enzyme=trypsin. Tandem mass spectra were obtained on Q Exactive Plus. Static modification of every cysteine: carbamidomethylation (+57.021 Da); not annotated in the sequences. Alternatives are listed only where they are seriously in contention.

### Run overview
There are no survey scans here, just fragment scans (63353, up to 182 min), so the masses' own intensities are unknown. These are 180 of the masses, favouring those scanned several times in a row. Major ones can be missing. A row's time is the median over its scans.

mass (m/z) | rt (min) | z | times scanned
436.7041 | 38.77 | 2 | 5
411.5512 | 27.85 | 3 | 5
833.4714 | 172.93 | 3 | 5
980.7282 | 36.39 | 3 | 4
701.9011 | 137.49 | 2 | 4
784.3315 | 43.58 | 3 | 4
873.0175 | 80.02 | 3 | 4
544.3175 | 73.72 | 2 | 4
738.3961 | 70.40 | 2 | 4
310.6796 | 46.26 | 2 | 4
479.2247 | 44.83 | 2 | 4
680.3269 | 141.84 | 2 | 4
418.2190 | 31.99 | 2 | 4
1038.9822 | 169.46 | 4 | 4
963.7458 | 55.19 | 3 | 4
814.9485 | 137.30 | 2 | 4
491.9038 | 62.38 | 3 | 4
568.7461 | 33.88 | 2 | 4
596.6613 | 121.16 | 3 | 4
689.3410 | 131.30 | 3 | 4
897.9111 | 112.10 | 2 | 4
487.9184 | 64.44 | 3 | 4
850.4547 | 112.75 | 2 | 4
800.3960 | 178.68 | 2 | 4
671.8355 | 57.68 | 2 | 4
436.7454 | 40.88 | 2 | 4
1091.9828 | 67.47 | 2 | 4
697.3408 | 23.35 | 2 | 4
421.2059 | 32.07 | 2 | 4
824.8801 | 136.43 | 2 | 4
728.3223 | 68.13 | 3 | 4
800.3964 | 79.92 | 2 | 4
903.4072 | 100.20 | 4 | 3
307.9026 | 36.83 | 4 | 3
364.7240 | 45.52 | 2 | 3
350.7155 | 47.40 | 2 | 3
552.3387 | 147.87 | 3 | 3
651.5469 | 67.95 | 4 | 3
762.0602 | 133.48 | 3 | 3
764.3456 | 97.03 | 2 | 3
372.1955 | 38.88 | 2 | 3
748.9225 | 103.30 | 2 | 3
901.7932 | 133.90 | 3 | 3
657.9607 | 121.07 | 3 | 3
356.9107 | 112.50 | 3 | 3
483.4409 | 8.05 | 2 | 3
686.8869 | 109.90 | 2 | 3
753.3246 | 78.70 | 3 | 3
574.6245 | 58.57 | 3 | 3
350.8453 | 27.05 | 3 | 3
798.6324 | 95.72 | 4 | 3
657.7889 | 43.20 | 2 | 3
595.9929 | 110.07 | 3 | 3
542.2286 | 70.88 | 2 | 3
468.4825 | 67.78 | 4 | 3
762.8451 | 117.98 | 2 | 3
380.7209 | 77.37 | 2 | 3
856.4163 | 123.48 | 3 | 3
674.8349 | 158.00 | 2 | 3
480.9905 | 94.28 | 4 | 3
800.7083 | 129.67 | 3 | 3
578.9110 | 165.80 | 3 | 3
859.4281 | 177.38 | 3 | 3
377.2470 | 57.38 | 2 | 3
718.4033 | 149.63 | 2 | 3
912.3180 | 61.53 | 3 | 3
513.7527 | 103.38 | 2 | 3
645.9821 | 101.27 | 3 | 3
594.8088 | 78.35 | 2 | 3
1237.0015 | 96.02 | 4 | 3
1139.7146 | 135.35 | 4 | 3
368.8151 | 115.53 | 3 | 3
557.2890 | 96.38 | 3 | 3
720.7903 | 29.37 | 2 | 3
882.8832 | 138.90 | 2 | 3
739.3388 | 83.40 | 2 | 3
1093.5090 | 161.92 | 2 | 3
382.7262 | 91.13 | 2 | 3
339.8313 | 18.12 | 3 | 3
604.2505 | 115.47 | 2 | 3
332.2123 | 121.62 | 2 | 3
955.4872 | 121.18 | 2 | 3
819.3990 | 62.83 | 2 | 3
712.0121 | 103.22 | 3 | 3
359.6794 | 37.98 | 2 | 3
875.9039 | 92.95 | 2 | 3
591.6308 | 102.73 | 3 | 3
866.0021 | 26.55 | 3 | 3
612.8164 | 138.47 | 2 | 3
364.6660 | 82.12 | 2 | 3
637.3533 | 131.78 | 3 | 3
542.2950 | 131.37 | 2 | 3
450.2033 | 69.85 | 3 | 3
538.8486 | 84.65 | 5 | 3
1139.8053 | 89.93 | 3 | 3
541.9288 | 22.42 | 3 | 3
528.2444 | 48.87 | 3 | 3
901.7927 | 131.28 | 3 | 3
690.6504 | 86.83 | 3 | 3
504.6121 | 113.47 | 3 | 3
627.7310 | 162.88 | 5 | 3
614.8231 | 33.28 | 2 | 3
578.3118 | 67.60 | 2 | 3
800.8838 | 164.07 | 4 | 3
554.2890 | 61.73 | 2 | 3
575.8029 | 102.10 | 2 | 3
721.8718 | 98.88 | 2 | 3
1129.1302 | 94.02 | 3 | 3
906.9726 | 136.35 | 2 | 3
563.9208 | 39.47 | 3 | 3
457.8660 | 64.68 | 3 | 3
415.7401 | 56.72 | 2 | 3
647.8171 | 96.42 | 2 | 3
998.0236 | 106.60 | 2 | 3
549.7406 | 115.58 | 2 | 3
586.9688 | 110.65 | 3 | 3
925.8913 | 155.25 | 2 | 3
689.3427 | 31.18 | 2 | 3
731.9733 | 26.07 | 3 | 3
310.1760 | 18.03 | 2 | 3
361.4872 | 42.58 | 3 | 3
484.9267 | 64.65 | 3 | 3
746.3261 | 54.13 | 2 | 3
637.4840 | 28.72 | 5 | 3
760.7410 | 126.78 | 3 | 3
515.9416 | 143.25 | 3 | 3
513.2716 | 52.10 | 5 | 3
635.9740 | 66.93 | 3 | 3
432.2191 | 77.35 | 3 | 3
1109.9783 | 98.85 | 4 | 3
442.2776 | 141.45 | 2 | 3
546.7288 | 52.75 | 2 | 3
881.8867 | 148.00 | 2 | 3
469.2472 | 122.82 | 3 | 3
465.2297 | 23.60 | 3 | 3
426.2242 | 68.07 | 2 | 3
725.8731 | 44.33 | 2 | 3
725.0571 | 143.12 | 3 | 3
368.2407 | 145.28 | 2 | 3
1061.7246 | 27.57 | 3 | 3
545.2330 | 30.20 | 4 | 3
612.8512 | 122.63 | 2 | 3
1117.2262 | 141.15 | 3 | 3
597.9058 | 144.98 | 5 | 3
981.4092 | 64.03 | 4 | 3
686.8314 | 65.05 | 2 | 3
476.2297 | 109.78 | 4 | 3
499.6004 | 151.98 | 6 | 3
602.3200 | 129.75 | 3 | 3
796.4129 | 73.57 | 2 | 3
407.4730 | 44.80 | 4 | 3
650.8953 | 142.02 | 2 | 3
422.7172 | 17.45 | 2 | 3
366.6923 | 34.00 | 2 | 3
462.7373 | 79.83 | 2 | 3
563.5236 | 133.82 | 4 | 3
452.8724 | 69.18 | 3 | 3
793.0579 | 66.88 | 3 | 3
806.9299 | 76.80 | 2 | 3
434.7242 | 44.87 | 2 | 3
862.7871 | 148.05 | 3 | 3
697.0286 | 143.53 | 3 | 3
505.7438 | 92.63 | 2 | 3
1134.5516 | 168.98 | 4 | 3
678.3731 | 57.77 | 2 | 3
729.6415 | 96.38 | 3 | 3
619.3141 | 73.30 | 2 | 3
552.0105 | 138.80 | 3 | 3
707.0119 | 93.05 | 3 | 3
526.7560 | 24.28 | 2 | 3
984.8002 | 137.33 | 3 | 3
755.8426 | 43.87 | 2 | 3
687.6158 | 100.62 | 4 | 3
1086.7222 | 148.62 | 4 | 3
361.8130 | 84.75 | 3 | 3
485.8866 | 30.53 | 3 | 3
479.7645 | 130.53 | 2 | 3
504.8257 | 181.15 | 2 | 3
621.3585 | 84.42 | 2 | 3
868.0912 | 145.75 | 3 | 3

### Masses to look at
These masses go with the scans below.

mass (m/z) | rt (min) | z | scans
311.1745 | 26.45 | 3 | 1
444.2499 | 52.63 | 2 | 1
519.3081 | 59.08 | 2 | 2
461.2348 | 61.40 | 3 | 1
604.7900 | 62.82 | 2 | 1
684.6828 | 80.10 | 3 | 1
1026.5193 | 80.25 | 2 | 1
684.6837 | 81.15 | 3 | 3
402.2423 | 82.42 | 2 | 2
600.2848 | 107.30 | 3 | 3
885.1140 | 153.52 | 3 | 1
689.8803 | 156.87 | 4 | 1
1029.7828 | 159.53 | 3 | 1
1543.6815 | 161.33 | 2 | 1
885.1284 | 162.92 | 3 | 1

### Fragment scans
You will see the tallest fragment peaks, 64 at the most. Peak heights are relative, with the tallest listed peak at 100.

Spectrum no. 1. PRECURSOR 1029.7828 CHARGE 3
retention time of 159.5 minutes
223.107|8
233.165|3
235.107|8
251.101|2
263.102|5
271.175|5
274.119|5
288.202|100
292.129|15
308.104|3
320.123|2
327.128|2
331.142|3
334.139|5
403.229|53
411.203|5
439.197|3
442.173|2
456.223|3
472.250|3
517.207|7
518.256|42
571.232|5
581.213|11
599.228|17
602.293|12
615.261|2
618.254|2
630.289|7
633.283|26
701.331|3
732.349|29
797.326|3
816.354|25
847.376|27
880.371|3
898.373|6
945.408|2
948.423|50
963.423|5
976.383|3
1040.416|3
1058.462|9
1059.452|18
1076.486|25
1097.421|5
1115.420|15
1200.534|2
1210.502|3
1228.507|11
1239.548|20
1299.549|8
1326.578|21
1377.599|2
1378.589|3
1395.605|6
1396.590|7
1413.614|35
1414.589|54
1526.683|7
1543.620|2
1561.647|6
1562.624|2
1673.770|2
Peaks accounted for: 288.202 -> y2 | 403.229 -> y3 | 518.256 -> y4 | 633.283 -> y5 | 732.349 -> y6 | 847.376 -> y7 | 948.423 -> y8 | 1076.486 -> y9 | 1239.548 -> y10 | 1326.578 -> y11 | 1413.614 -> y12 | 1526.683 -> y13 | 1673.770 -> y14 | 292.129 -> b3 | 439.197 -> b4 | 599.228 -> b5 | 797.326 -> b7 | 898.373 -> b8 | 1115.420 -> b10 | 1228.507 -> b11 | 1299.549 -> b12 | 1414.589 -> b13 | 1561.647 -> b14 | 271.175 -> y2-NH3 | 1058.462 -> y9-H2O | 1059.452 -> y9-NH3 | 1395.605 -> y12-H2O | 274.119 -> b3-H2O | 581.213 -> b5-H2O | 880.371 -> b8-H2O | 1097.421 -> b10-H2O | 1210.502 -> b11-H2O | 1543.620 -> b14-H2O | 411.203 -> a4 | 571.232 -> a5 | 223.107 -> internal SY-CO | 235.107 -> internal SF | 251.101 -> internal SY | 263.102 -> internal DF | 308.104 -> internal FC | 331.142 -> internal CGI | 334.139 -> internal ADF | 517.207 -> internal PTTCG | 630.289 -> internal PTTCGI
Best hit: FGSFCPTTCGIADFLSSYQTDVDN(deam)DLR
Est. probability: 98%

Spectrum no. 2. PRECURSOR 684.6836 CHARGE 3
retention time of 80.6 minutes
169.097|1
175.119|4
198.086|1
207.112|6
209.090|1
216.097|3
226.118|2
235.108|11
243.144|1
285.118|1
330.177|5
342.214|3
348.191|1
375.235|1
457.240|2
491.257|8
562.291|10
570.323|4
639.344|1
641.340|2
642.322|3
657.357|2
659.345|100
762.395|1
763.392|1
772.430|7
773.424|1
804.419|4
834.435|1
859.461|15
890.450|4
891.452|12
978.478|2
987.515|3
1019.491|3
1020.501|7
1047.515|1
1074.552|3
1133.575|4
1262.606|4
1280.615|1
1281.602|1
Peaks accounted for: 175.119 -> y1 | 491.257 -> y4 | 562.291 -> y5 | 659.345 -> y6 | 330.177 -> y6 2+ | 772.430 -> y7 | 859.461 -> y8 | 987.515 -> y9 | 1074.552 -> y10 | 243.144 -> b2 | 342.214 -> b3 | 457.240 -> b4 | 570.323 -> b5 | 657.357 -> b6 | 804.419 -> b7 | 891.452 -> b8 | 978.478 -> b9 | 1280.615 -> b12 | 641.340 -> y6-H2O | 642.322 -> y6-NH3 | 226.118 -> b2-NH3 | 639.344 -> b6-H2O | 1047.515 -> b10-H2O | 1262.606 -> b12-H2O | 169.097 -> internal PA | 198.086 -> internal SQ-H2O | 207.112 -> internal SF-CO | 216.097 -> internal SQ | 235.108 -> internal SF | 348.191 -> internal LSF
Best hit: NKVDLSFSSSQSLPASQTR
Est. probability: 99%

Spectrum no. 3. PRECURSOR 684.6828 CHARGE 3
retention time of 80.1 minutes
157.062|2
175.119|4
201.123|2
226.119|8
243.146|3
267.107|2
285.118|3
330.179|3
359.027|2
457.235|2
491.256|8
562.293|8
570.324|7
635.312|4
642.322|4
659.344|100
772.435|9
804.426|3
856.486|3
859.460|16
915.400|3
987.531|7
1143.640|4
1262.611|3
Same precursor as scan 2. The peaks in common include scan 2's y1, y4, y5, y6, y6 2+, y7, y8 and y9.
Peaks accounted for: 175.119 -> y1 | 491.256 -> y4 | 562.293 -> y5 | 659.344 -> y6 | 330.179 -> y6 2+ | 772.435 -> y7 | 859.460 -> y8 | 987.531 -> y9 | 243.146 -> b2 | 457.235 -> b4 | 570.324 -> b5 | 804.426 -> b7 | 642.322 -> y6-NH3 | 226.119 -> b2-NH3 | 1262.611 -> b12-H2O | 201.123 -> internal LS
Best hit: NKVDLSFSSSQSLPASQTR
Est. probability: 99%

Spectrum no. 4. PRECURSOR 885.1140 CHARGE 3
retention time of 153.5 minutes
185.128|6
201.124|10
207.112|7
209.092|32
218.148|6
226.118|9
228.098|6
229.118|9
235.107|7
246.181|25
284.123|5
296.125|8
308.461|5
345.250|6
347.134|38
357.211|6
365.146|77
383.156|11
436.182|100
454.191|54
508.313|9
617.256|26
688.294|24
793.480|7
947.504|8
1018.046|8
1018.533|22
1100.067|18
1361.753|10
Peaks accounted for: nothing assigned
Best hit: unassigned

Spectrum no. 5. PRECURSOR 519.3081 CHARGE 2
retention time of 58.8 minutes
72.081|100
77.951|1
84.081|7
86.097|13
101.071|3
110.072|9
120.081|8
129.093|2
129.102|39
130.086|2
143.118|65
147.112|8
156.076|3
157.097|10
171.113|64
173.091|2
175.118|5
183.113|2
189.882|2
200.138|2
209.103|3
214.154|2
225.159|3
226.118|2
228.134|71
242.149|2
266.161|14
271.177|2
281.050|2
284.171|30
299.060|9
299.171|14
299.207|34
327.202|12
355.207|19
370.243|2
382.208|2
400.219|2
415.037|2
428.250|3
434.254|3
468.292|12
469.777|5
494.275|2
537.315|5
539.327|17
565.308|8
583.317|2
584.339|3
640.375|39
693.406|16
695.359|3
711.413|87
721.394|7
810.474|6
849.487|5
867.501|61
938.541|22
Peaks accounted for: 147.112 -> y1 | 284.171 -> y2 | 355.207 -> y3 | 468.292 -> y4 | 539.327 -> y5 | 640.375 -> y6 | 711.413 -> y7 | 810.474 -> y8 | 867.501 -> y9 | 434.254 -> y9 2+ | 938.541 -> y10 | 469.777 -> y10 2+ | 171.113 -> b2 | 228.134 -> b3 | 327.202 -> b4 | 129.102 -> y1-H2O | 130.086 -> y1-NH3 | 266.161 -> y2-H2O | 693.406 -> y7-H2O | 849.487 -> y9-H2O | 143.118 -> a2 | 200.138 -> a3 | 299.207 -> a4 | 157.097 -> internal GV | 173.091 -> internal AT | 209.103 -> internal AH | 299.171 -> internal AGVA | 72.081 -> imm. V | 84.081 -> imm. K-NH3 | 86.097 -> imm. L/I | 110.072 -> imm. H
Best hit: VAGVATALAHK
Est. probability: 99%

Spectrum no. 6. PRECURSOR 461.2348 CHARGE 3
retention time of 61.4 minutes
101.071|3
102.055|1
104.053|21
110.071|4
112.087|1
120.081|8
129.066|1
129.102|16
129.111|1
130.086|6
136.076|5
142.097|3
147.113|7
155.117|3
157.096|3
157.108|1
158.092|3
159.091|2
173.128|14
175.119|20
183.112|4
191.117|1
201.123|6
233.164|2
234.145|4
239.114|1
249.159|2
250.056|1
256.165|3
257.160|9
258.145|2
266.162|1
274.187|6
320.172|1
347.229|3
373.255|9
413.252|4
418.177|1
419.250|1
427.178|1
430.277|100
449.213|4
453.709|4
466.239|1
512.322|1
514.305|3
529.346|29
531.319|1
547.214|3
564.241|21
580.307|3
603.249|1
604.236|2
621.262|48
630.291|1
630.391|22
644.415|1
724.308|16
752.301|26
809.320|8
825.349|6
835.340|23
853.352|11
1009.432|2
Peaks accounted for: 175.119 -> y1 | 274.187 -> y2 | 373.255 -> y3 | 430.277 -> y4 | 529.346 -> y5 | 630.391 -> y6 | 320.172 -> b2 | 449.213 -> b3 | 564.241 -> b4 | 621.262 -> b5 | 752.301 -> b6 | 853.352 -> b7 | 427.178 -> b7 2+ | 1009.432 -> b9 | 157.108 -> y1-H2O | 158.092 -> y1-NH3 | 257.160 -> y2-NH3 | 413.252 -> y4-NH3 | 512.322 -> y5-NH3 | 547.214 -> b4-NH3 | 603.249 -> b5-H2O | 604.236 -> b5-NH3 | 835.340 -> b7-H2O | 418.177 -> b7-H2O 2+ | 129.111 -> a1 | 724.308 -> a6 | 825.349 -> a7 | 129.102 -> internal VG-CO | 157.096 -> internal VG | 173.128 -> internal TV-CO | 183.112 -> internal TV-H2O | 201.123 -> internal TV | 256.165 -> internal VGV | 258.145 -> internal TVG | 102.055 -> imm. E | 104.053 -> imm. M | 112.087 -> imm. R-NH3 | 136.076 -> imm. Y
Best hit: RYEDGMTVGVVR
Est. probability: 99%

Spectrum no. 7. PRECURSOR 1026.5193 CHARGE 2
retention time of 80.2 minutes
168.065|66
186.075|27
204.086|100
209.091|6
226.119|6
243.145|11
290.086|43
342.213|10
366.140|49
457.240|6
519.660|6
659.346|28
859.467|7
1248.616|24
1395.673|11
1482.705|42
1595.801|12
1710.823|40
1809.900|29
The same neutral mass as scan 3, in a different charge state and at about the same time. The peaks in common include scan 3's b2, b4, y6 and y8.
Peaks accounted for: 659.346 -> y6 | 859.467 -> y8 | 1248.616 -> y12 | 1395.673 -> y13 | 1482.705 -> y14 | 1595.801 -> y15 | 1710.823 -> y16 | 1809.900 -> y17 | 243.145 -> b2 | 342.213 -> b3 | 457.240 -> b4 | 226.119 -> b2-NH3
Best hit: NKVDLSFSSSQSLPASQTR
Est. probability: 90%

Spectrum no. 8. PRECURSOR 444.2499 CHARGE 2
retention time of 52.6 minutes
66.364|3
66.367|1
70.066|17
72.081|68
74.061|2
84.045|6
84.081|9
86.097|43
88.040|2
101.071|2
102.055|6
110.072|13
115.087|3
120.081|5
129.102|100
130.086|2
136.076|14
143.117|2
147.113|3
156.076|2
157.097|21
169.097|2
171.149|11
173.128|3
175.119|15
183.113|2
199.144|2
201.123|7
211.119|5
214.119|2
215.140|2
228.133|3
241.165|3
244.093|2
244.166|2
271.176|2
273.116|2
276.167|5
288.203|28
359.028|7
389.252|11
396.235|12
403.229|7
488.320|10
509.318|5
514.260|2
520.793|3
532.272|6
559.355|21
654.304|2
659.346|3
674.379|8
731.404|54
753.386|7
Peaks accounted for: 175.119 -> y1 | 276.167 -> y2 | 389.252 -> y3 | 488.320 -> y4 | 559.355 -> y5 | 674.379 -> y6 | 731.404 -> y7 | 157.097 -> b2 | 214.119 -> b3 | 271.176 -> y5-H2O 2+ | 129.102 -> a2 | 215.140 -> internal LT | 244.093 -> internal GDA | 72.081 -> imm. V | 74.061 -> imm. T | 86.097 -> imm. L/I | 88.040 -> imm. D
Best hit: GVGDAVLTR
Est. probability: 99%

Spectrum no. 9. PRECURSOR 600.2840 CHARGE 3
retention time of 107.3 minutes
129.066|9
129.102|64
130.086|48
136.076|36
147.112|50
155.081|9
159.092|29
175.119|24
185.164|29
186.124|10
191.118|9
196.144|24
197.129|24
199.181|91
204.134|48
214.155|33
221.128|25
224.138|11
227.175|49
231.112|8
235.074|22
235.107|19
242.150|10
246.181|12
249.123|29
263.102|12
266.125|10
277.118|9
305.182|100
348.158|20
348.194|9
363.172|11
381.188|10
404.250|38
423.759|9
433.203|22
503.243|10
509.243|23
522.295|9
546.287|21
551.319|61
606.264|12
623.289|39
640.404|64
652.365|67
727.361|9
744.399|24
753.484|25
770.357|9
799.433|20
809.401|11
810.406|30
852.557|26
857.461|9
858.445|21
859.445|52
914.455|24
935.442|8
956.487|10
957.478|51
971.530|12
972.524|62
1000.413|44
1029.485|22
Peaks accounted for: 147.112 -> y1 | 204.134 -> y2 | 305.182 -> y3 | 404.250 -> y4 | 551.319 -> y5 | 652.365 -> y6 | 799.433 -> y7 | 914.455 -> y8 | 1029.485 -> y9 | 381.188 -> b4 | 509.243 -> b5 | 623.289 -> b6 | 770.357 -> b7 | 1000.413 -> b9 | 129.102 -> y1-H2O | 130.086 -> y1-NH3 | 186.124 -> y2-H2O | 606.264 -> b6-NH3 | 348.194 -> internal TFV
Best hit: GSVHQNFDDFTFVTGK
Est. probability: 99%

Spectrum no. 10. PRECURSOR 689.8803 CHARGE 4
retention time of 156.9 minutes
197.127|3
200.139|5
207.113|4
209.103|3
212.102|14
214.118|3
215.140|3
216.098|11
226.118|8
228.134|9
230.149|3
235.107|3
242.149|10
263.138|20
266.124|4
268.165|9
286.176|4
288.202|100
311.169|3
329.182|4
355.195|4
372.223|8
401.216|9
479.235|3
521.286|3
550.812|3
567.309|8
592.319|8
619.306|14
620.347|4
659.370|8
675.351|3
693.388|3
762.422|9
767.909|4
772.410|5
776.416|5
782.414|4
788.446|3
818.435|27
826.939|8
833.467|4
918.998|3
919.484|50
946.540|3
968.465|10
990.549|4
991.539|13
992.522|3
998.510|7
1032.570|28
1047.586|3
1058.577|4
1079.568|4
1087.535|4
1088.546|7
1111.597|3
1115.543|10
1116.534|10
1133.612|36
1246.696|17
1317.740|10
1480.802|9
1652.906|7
Peaks accounted for: 288.202 -> y2 | 619.306 -> y5 | 818.435 -> y7 | 919.484 -> y8 | 1032.570 -> y9 | 1133.612 -> y10 | 567.309 -> y10 2+ | 1246.696 -> y11 | 1317.740 -> y12 | 659.370 -> y12 2+ | 1480.802 -> y13 | 776.416 -> y14 2+ | 1652.906 -> y15 | 826.939 -> y15 2+ | 918.998 -> y17 2+ | 1058.577 -> y20 2+ | 991.539 -> b12 | 401.216 -> y7-NH3 2+ | 767.909 -> y14-NH3 2+ | 212.102 -> b3-H2O | 197.127 -> internal IT-H2O | 200.139 -> internal KA | 207.113 -> internal AY-CO | 209.103 -> internal AH | 214.118 -> internal AAA | 215.140 -> internal IT | 216.098 -> internal SAG | 230.149 -> internal TK | 235.107 -> internal AY | 242.149 -> internal AGL | 266.124 -> internal GAH | 268.165 -> internal AIT-H2O | 286.176 -> internal AIT | 329.182 -> internal SAGL
Best hit: ASAGLLGAHAAAITAYALTLTKASEDLR
Est. probability: 99%

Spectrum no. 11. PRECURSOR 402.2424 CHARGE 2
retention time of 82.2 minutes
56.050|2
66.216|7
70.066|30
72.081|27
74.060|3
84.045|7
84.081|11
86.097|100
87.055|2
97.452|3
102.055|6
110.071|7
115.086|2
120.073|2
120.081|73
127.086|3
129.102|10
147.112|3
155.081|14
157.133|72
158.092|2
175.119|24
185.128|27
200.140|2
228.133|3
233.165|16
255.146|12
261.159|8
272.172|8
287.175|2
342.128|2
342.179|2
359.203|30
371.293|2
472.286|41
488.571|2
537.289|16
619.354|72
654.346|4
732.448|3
Peaks accounted for: 175.119 -> y1 | 272.172 -> y2 | 359.203 -> y3 | 472.286 -> y4 | 619.354 -> y5 | 732.448 -> y6 | 185.128 -> b2 | 158.092 -> y1-NH3 | 255.146 -> y2-NH3 | 342.179 -> y3-NH3 | 228.133 -> y4-NH3 2+ | 157.133 -> a2 | 233.165 -> internal LF-CO | 261.159 -> internal LF | 70.066 -> imm. P | 86.097 -> imm. L/I | 120.081 -> imm. F
Best hit: ALFLSPR
Est. probability: 99%

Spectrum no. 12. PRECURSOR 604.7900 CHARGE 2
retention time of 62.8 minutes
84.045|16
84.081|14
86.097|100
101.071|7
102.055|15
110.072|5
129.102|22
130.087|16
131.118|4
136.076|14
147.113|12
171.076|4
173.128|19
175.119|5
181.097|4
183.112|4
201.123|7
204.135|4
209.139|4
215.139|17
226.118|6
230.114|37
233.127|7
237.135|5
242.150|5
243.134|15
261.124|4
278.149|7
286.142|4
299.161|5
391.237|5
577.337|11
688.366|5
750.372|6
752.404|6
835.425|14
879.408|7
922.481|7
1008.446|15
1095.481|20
Peaks accounted for: 147.113 -> y1 | 391.237 -> y3 | 750.372 -> y6 | 879.408 -> y7 | 1008.446 -> y8 | 1095.481 -> y9 | 201.123 -> b2 | 129.102 -> y1-H2O | 130.087 -> y1-NH3 | 183.112 -> b2-H2O | 173.128 -> a2 | 84.045 -> imm. E-H2O | 84.081 -> imm. K-NH3 | 86.097 -> imm. L/I | 102.055 -> imm. E
Best hit: ISEEETEMLK
Est. probability: 95%

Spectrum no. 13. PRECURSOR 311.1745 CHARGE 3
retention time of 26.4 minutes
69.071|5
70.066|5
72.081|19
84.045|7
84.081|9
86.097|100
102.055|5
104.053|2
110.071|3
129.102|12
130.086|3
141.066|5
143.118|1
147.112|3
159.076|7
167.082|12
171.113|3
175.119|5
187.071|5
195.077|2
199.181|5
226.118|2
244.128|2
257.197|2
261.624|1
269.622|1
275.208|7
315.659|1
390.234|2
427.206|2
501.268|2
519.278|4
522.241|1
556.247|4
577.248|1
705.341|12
Peaks accounted for: 147.112 -> y1 | 275.208 -> y2 | 390.234 -> y3 | 519.278 -> y4 | 705.341 -> y6 | 129.102 -> y1-H2O | 130.086 -> y1-NH3 | 257.197 -> y2-H2O | 501.268 -> y4-H2O | 315.659 -> y5-H2O 2+ | 199.181 -> a2 | 143.118 -> internal LG-CO | 159.076 -> internal GE-CO | 171.113 -> internal LG | 187.071 -> internal GE | 244.128 -> internal DK | 84.045 -> imm. E-H2O | 84.081 -> imm. K-NH3 | 86.097 -> imm. L/I | 102.055 -> imm. E
Best hit: ILGEEDKK
Est. probability: 99%

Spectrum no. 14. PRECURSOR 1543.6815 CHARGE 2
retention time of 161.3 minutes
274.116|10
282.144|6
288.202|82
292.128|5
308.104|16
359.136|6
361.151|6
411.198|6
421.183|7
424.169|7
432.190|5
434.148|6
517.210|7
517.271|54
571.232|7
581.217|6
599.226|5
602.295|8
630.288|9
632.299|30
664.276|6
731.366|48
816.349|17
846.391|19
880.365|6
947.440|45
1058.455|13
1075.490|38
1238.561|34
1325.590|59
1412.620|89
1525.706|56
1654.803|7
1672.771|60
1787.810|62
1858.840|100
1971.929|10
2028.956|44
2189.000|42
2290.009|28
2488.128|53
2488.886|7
Relative to scan 1, this peptide measures about 0.98 Da lighter. Shared peaks include scan 1's b3, b5 and y2. Shifted by that mass: scan 1's y4 to 517.271, y5 to 632.299, y6 to 731.366, y7 to 846.391, y8 to 947.440.
Peaks accounted for: 288.202 -> y2 | 517.271 -> y4 | 632.299 -> y5 | 731.366 -> y6 | 846.391 -> y7 | 947.440 -> y8 | 1075.490 -> y9 | 1238.561 -> y10 | 1325.590 -> y11 | 1412.620 -> y12 | 1525.706 -> y13 | 1672.771 -> y14 | 1787.810 -> y15 | 1858.840 -> y16 | 1971.929 -> y17 | 2028.956 -> y18 | 2290.009 -> y20 | 2488.128 -> y22 | 292.128 -> b3 | 599.226 -> b5 | 274.116 -> b3-H2O | 421.183 -> b4-H2O | 581.217 -> b5-H2O | 880.365 -> b8-H2O | 571.232 -> a5 | 308.104 -> internal FC | 359.136 -> internal CPT | 432.190 -> internal TCGI | 517.210 -> internal PTTCG | 630.288 -> internal PTTCGI
Best hit: FGSFCPTTCGIADFLSSYQTDVDNDLR
Est. probability: 99%

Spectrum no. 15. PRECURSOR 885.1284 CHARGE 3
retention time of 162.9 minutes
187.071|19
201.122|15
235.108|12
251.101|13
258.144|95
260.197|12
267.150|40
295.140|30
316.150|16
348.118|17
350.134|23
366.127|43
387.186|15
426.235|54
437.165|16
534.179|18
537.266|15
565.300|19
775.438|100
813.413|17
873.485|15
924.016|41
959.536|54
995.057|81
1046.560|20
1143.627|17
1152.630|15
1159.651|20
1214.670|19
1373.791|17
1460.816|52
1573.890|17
Peaks accounted for: 260.197 -> y2 | 565.300 -> y5 | 775.438 -> y7 | 1046.560 -> y9 | 1159.651 -> y10 | 1373.791 -> y12 | 1460.816 -> y13 | 1573.890 -> y14 | 873.485 -> y16 2+ | 924.016 -> y17 2+ | 959.536 -> y18 2+ | 995.057 -> y19 2+ | 1152.630 -> y22 2+ | 187.071 -> b2 | 350.134 -> b3 | 437.165 -> b4 | 1143.627 -> y22-H2O 2+ | 534.179 -> b5-H2O | 201.122 -> internal LS | 235.108 -> internal AY | 251.101 -> internal YS | 316.150 -> internal SDL | 348.118 -> internal YSD-H2O | 366.127 -> internal YSD | 387.186 -> internal SDLA
Best hit: DAYSDLAATTALSTIIRDPLSMSLK
Est. probability: 99%

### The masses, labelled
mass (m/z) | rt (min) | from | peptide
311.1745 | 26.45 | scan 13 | ILGEEDKK
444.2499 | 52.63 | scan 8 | GVGDAVLTR
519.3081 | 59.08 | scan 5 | VAGVATALAHK
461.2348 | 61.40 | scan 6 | RYEDGMTVGVVR
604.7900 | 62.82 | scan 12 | ISEEETEMLK
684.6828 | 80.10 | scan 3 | NKVDLSFSSSQSLPASQTR
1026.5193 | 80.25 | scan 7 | NKVDLSFSSSQSLPASQTR
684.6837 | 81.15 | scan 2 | NKVDLSFSSSQSLPASQTR
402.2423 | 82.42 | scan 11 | ALFLSPR
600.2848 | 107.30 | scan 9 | GSVHQNFDDFTFVTGK
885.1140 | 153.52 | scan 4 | unassigned
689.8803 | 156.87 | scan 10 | ASAGLLGAHAAAITAYALTLTKASEDLR
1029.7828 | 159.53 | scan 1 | FGSFCPTTCGIADFLSSYQTDVDN(deam)DLR
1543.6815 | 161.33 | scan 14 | FGSFCPTTCGIADFLSSYQTDVDNDLR
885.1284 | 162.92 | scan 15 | DAYSDLAATTALSTIIRDPLSMSLK